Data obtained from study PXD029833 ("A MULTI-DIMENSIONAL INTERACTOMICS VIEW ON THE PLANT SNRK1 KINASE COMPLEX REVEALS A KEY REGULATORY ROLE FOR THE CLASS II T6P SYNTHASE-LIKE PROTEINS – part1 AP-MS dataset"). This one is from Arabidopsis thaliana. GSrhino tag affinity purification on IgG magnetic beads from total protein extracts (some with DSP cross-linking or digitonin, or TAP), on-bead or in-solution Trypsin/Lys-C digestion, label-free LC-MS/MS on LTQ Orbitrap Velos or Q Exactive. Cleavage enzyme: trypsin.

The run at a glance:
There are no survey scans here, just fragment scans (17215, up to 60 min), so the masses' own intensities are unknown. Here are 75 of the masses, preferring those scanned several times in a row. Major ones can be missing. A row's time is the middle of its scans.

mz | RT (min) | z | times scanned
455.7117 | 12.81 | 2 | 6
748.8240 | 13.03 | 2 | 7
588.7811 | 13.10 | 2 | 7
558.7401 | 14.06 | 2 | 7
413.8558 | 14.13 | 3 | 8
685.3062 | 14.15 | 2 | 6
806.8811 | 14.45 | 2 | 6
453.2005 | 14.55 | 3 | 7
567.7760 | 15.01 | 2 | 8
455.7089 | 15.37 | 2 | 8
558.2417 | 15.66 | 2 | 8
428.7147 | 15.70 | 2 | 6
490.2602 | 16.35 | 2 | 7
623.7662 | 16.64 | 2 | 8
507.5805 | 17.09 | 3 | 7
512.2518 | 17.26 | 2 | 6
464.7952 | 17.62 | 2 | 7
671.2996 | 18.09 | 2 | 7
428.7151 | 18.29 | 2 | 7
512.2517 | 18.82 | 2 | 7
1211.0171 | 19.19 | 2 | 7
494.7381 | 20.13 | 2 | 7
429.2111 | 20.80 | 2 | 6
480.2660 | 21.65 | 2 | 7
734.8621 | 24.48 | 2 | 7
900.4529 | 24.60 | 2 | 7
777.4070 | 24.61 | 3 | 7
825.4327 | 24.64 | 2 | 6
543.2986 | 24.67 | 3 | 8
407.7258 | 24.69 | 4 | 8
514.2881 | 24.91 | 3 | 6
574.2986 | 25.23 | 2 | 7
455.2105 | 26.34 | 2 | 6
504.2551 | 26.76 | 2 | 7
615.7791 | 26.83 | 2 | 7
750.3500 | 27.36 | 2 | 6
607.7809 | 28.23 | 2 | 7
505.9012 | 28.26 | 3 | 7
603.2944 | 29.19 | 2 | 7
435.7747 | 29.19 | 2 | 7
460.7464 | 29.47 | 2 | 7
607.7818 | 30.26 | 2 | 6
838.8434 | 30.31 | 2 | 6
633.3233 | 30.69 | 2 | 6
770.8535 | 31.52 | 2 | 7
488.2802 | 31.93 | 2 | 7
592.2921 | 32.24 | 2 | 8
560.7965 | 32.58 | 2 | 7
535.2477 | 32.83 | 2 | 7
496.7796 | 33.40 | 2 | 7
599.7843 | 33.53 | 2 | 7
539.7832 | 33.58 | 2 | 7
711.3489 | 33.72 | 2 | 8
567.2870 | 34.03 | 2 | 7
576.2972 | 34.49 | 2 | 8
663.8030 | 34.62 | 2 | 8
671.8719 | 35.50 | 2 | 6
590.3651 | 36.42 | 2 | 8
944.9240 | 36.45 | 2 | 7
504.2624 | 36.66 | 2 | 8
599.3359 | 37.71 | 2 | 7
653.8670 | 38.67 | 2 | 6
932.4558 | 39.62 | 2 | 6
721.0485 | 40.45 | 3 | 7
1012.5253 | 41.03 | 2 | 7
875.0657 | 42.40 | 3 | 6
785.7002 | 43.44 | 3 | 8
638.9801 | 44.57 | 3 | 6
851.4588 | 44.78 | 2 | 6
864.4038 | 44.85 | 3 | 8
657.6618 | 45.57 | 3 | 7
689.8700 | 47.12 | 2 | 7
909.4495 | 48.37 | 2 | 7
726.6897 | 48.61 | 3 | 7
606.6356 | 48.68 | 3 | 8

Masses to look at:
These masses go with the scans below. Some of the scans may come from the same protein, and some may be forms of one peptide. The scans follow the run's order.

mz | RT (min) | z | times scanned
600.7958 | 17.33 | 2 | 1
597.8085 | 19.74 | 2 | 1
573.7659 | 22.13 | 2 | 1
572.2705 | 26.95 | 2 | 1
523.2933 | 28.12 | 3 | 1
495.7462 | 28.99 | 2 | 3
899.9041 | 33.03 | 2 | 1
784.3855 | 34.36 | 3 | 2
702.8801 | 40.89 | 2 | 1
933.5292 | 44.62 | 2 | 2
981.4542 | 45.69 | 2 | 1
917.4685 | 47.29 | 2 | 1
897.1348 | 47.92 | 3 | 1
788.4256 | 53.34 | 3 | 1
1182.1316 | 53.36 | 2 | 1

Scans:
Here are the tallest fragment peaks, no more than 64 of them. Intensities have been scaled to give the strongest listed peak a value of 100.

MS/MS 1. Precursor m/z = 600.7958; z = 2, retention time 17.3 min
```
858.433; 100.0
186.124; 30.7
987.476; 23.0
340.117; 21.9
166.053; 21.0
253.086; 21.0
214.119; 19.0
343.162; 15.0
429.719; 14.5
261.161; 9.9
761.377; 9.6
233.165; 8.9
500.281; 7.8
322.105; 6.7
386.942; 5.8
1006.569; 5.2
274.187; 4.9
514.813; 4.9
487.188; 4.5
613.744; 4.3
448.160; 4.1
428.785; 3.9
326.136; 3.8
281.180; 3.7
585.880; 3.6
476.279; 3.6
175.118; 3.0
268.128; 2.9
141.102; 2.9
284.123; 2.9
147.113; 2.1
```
Annotated peaks:
175.118 y1
274.187 y2
500.281 y4
761.377 y7
858.433 y8
429.719 y8^2+
987.476 y9
214.119 b2
343.162 b3
326.136 b3-NH3
186.124 a2
Candidates:
1. NVEPSSSPEVR | firm, 99%
Protein: Sister chromatid cohesion protein PDS5 homolog E (PDS5E, Q9S9P0)

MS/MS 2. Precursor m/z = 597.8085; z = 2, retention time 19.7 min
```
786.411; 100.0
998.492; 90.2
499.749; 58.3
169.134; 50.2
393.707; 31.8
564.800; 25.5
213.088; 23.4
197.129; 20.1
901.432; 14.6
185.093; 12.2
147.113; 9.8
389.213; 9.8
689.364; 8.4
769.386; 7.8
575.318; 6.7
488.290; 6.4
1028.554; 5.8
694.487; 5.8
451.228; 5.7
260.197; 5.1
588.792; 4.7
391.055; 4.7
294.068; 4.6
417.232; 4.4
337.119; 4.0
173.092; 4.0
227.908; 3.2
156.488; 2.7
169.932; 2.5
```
Annotated peaks:
147.113 y1
389.213 y5
488.290 y6
575.318 y7
689.364 y8
786.411 y9
393.707 y9^2+
901.432 y10
451.228 y10^2+
998.492 y11
499.749 y11^2+
197.129 b2
769.386 y9-NH3
169.134 a2
185.093 int(PD-CO)
213.088 int(PD)
Candidates:
1. PVPDPNSVGGGAK | firm, 99%
Protein: 26S proteasome non-ATPase regulatory subunit 2 homolog B (RPN1B, Q6XJG8)

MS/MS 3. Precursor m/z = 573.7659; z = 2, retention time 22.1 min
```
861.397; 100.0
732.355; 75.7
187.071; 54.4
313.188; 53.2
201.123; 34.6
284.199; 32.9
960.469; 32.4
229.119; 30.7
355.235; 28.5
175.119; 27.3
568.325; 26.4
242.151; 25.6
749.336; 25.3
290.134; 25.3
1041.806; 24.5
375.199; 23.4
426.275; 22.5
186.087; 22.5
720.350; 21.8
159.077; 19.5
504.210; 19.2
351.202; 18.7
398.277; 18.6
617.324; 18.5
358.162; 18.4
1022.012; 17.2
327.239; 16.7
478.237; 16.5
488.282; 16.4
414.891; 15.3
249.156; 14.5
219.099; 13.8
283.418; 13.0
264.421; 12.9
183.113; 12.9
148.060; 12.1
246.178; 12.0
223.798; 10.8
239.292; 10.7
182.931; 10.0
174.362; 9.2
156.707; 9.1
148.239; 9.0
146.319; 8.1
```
Annotated peaks:
175.119 y1
375.199 y3
488.282 y4
617.324 y5
732.355 y6
861.397 y7
960.469 y8
187.071 b2
358.162 y6-NH3^2+
159.077 a2
Candidates:
1. GEVEDELAER | firm, 99%
Protein: RNA polymerase subunit (Q8LD68)

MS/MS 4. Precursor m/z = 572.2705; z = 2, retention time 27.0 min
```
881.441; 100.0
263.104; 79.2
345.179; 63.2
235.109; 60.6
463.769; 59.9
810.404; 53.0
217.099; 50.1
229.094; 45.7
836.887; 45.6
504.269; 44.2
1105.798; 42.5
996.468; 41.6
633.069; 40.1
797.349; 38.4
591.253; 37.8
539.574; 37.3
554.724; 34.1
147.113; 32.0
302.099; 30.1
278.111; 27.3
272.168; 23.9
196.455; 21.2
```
Annotated peaks:
147.113 y1
810.404 y7
881.441 y8
996.468 y9
263.104 b2
345.179 y3-NH3
235.109 a2
302.099 int(DAD)
Candidates:
1. FDADAYVQSK | good, 90%
Protein: Exocyst complex component EXO84B (EXO84B, Q9LTB0)

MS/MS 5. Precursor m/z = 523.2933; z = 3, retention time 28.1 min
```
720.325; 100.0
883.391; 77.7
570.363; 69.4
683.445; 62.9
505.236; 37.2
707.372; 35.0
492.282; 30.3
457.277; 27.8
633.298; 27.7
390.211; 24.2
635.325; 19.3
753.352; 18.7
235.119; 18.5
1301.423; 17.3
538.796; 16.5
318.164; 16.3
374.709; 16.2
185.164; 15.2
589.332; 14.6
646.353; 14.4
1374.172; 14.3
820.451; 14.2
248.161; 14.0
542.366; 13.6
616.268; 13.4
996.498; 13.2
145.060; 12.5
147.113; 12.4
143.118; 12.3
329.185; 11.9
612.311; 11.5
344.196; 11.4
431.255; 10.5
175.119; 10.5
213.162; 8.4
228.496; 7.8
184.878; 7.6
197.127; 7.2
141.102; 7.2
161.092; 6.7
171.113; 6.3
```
Annotated peaks:
147.113 y1
248.161 y2
492.282 y4
707.372 y6
820.451 y7
145.060 b2
635.325 b6
318.164 b6^2+
374.709 b7^2+
431.255 b8^2+
538.796 b10^2+
Candidates:
1. SGQKPHLLSQPFTK | firm, 99%
Protein: FCS-Like Zinc finger 10 (FLZ10, Q9LYE4)

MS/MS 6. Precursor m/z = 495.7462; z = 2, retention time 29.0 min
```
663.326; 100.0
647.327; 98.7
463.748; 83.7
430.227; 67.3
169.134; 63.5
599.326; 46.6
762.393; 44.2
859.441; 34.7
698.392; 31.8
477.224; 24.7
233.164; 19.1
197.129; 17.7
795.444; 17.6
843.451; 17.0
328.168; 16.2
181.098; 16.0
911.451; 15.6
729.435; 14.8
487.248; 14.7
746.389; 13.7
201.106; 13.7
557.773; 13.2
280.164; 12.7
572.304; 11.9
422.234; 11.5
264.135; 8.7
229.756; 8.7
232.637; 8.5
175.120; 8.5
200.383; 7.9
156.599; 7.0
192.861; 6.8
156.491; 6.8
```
Annotated peaks: no ion series assigned
Candidates: no confident match

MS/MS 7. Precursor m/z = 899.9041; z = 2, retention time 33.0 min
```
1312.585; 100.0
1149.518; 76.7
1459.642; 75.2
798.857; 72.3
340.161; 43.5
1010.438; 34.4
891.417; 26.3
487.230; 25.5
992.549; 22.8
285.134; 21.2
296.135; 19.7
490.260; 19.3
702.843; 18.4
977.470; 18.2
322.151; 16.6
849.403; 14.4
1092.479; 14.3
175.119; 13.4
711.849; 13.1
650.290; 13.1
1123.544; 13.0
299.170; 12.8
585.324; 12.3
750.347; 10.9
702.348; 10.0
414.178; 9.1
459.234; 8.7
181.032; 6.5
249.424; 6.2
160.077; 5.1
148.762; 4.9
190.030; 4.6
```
Annotated peaks:
175.119 y1
490.260 y4
750.347 y6
849.403 y7
977.470 y8
1149.518 y10
1312.585 y11
1459.642 y12
798.857 y13^2+
340.161 b3
487.230 b4
650.290 b5
322.151 b3-H2O
459.234 a4
285.134 int(HF)
Candidates:
1. TTHFYGDQVMESVER | firm, 99%
Protein: FCS-Like Zinc finger 10 (FLZ10, Q9LYE4)

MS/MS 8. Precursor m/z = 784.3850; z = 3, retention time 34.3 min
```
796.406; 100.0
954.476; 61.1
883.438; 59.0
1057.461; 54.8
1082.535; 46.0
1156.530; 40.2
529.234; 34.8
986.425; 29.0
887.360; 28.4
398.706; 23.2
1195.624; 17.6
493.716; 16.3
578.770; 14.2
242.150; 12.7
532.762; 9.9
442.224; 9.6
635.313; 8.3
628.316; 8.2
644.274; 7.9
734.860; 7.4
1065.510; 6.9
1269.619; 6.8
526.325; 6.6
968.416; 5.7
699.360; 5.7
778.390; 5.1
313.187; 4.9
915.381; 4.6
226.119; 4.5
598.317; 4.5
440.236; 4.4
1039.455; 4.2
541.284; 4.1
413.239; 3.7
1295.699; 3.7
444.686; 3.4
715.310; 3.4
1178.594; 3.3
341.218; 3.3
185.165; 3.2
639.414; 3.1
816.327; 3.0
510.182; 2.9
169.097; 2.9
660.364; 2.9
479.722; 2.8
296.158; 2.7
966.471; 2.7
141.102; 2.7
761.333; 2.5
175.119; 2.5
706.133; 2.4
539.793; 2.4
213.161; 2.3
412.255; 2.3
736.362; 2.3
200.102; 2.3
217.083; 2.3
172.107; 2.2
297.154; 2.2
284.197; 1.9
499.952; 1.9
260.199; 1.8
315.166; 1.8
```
Annotated peaks: no ion series assigned
Candidates: unassigned

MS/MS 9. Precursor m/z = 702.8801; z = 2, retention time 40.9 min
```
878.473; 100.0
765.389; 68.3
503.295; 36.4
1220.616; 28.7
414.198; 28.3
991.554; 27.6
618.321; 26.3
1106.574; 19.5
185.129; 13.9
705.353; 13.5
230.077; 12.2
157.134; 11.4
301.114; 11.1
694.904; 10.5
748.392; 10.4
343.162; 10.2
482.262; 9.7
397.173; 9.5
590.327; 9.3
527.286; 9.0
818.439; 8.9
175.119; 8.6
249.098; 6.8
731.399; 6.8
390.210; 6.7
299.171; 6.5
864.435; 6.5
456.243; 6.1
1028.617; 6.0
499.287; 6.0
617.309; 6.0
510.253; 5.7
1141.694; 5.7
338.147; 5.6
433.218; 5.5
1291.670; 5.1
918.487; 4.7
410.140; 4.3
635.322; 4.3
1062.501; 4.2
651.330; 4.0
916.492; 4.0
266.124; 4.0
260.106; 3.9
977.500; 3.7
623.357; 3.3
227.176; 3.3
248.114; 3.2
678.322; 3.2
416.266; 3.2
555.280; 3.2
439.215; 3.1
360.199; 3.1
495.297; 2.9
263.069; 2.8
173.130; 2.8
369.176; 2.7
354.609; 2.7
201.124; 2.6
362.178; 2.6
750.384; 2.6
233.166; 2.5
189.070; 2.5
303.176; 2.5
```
Annotated peaks: no ion series assigned
Candidates: none found

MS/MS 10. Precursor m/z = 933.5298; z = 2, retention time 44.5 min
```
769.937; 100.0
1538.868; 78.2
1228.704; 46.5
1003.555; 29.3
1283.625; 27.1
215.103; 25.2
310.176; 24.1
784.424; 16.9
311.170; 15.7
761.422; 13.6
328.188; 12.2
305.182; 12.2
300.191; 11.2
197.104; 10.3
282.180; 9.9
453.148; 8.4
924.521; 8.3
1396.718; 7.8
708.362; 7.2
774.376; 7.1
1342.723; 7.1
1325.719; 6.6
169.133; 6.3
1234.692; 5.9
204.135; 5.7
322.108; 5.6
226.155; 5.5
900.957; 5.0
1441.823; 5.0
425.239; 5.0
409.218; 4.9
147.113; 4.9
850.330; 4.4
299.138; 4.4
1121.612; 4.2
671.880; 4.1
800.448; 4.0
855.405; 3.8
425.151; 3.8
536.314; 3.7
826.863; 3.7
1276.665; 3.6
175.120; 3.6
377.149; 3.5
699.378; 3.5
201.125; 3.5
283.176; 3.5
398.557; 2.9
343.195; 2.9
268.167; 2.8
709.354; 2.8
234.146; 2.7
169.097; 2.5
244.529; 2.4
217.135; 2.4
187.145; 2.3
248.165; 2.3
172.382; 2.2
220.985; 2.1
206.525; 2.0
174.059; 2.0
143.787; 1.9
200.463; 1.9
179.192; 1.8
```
Annotated peaks:
147.113 y1
204.135 y2
305.182 y3
1003.555 y9
1228.704 y11
671.880 y12^2+
1441.823 y13
1538.868 y14
769.937 y14^2+
215.103 b2
328.188 b3
425.239 b4
1325.719 y12-NH3
761.422 y14-NH3^2+
310.176 b3-H2O
300.191 a3
924.521 p-H2O^2+
226.155 int(PK)
311.170 int(PVN)
699.378 int(PFLNNL)
Candidates:
1. [Acetyl]-ATIPVNPKPFLNNLTGK | firm, 99%
Protein: Probable small nuclear ribonucleoprotein F (At4g30220, Q9SUM2)

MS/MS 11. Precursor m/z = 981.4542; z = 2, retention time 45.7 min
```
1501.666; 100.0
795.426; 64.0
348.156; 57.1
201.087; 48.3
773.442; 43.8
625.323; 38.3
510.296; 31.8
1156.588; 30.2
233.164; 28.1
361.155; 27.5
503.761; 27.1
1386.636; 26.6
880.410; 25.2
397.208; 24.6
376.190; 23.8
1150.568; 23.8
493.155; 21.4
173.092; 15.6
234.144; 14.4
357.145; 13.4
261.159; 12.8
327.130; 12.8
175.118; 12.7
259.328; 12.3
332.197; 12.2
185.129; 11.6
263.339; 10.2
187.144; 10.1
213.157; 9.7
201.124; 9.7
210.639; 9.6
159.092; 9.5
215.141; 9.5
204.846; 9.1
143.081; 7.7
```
Annotated peaks:
234.144 y2
397.208 y3
510.296 y4
625.323 y5
795.426 y7
1156.588 y10
1386.636 y12
1501.666 y13
201.087 b2
348.156 b3
173.092 a2
233.164 int(FL-CO)
261.159 int(FL)
332.197 int(AFL)
376.190 int(FLD)
493.155 int(DDDF)
Candidates:
1. EAFLDDDFDVAVDLYSK | firm, 99%
Protein: Protein SGT1 homolog B (SGT1B, Q9SUT5)

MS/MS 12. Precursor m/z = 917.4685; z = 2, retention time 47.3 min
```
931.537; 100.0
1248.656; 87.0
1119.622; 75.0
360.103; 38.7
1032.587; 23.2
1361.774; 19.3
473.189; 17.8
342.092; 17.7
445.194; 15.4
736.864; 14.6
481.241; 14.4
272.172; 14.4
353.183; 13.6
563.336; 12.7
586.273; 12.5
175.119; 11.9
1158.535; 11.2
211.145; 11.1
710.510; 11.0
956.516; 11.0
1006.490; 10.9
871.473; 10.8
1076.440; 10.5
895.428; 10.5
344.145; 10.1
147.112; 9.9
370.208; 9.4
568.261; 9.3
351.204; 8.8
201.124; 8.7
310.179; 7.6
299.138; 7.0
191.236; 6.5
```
Annotated peaks:
175.119 y1
563.336 y4
931.537 y8
1032.587 y9
1119.622 y10
1248.656 y11
360.103 b3
473.189 b4
586.273 b5
342.092 b3-H2O
568.261 b5-H2O
445.194 a4
201.124 int(LS)
211.145 int(PL)
344.145 int(DDL)
Candidates:
1. EDDLLESTPLSAFIQR | firm, 99%
Protein: Sister chromatid cohesion protein PDS5 homolog E (PDS5E, Q9S9P0)

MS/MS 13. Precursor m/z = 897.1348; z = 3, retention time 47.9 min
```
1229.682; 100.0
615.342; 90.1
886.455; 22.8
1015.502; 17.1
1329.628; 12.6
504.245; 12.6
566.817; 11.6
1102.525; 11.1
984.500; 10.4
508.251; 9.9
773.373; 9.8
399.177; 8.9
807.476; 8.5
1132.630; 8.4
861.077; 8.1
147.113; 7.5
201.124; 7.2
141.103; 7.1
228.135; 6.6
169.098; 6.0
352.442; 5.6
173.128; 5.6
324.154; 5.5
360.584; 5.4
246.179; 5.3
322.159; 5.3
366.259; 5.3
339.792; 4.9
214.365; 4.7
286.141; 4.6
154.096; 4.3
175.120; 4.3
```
Annotated peaks:
147.113 y1
246.179 y2
807.476 y7
1132.630 y10
566.817 y10^2+
1229.682 y11
615.342 y11^2+
399.177 b3
773.373 b6
886.455 b7
1015.502 b8
508.251 b8^2+
1102.525 b9
1329.628 b12-H2O
173.128 int(SL-CO)
201.124 int(SL)
228.135 int(NI)
324.154 int(PPE)
504.245 int(FNIE)
Candidates:
1. NHFIFNIESTGSLPPEVLFTEAVK | good, 90%
Protein: RNA polymerase subunit (Q8LD68)

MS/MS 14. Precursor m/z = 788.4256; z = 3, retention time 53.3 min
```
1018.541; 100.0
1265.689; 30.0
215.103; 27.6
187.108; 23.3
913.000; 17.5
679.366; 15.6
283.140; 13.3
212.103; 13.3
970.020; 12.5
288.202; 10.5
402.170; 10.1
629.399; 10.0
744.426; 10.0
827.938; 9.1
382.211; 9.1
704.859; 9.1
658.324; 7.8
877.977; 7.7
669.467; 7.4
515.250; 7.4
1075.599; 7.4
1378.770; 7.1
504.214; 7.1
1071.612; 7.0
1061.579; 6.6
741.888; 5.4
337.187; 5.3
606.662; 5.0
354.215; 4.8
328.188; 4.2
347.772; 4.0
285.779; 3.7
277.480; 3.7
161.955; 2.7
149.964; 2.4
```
Annotated peaks:
288.202 y2
629.399 y5
744.426 y6
1071.612 y9
1265.689 y11
1378.770 y12
827.938 y14^2+
913.000 y16^2+
970.020 y17^2+
1018.541 y18^2+
679.366 y18^3+
215.103 b2
328.188 b3
187.108 a2
212.103 int(PN)
283.140 int(PNA)
382.211 int(PNAV)
658.324 int(PNAVFE)
Candidates:
1. DVIPNAVFEIGHDVIDVLELR | firm, 99%
Protein: FCS-Like Zinc finger 10 (FLZ10, Q9LYE4)

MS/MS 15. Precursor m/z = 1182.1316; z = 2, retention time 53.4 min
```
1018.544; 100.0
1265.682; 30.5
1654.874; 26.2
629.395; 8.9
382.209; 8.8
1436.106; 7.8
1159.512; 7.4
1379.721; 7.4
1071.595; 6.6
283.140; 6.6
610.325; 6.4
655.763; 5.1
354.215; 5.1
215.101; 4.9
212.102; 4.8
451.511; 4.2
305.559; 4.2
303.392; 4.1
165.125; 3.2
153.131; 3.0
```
Same neutral mass as scan 14, at another charge and at about the same time. The peaks in common include that scan's b2, y5, y9, y11 and y18^2+.
Annotated peaks:
629.395 y5
1071.595 y9
1265.682 y11
1654.874 y14
1018.544 y18^2+
215.101 b2
610.325 b6
212.102 int(PN)
283.140 int(PNA)
382.209 int(PNAV)
Candidates:
1. DVIPNAVFEIGHDVIDVLELR | good, 90%
Protein: FCS-Like Zinc finger 10 (FLZ10, Q9LYE4)

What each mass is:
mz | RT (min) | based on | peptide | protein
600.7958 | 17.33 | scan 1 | NVEPSSSPEVR | PDS5E
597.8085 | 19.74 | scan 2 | PVPDPNSVGGGAK | RPN1B
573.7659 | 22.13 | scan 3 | GEVEDELAER | RNA polymerase subunit (Q8LD68)
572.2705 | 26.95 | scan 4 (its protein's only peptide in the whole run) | FDADAYVQSK | EXO84B (rests on one peptide)
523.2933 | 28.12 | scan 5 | SGQKPHLLSQPFTK | FLZ10
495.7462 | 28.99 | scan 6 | not assigned | -
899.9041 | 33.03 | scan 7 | TTHFYGDQVMESVER | FLZ10
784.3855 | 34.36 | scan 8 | not assigned | -
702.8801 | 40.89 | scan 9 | not assigned | -
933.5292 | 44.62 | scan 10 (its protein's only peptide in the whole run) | [Acetyl]-ATIPVNPKPFLNNLTGK | At4g30220 (rests on one peptide)
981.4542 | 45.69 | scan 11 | EAFLDDDFDVAVDLYSK | SGT1B
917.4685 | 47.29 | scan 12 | EDDLLESTPLSAFIQR | PDS5E
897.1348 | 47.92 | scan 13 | NHFIFNIESTGSLPPEVLFTEAVK | RNA polymerase subunit (Q8LD68)
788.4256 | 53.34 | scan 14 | DVIPNAVFEIGHDVIDVLELR | FLZ10
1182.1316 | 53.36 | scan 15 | DVIPNAVFEIGHDVIDVLELR | FLZ10

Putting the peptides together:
- Scans 1 and 12: 2 peptides of Sister chromatid cohesion protein PDS5 homolog E (PDS5E, Q9S9P0). These scans cover residues 634-649 and 661-671 of its 990 residues.
- Scans 3 and 13: 2 peptides of RNA polymerase subunit (Q8LD68). These scans cover residues 278-287 and 340-363 of its 375 residues.
- Scans 5, 7, 14 and 15: 3 peptides of FCS-Like Zinc finger 10 (FLZ10, Q9LYE4). These scans cover residues 124-137, 143-163 and 222-236 of its 344 residues.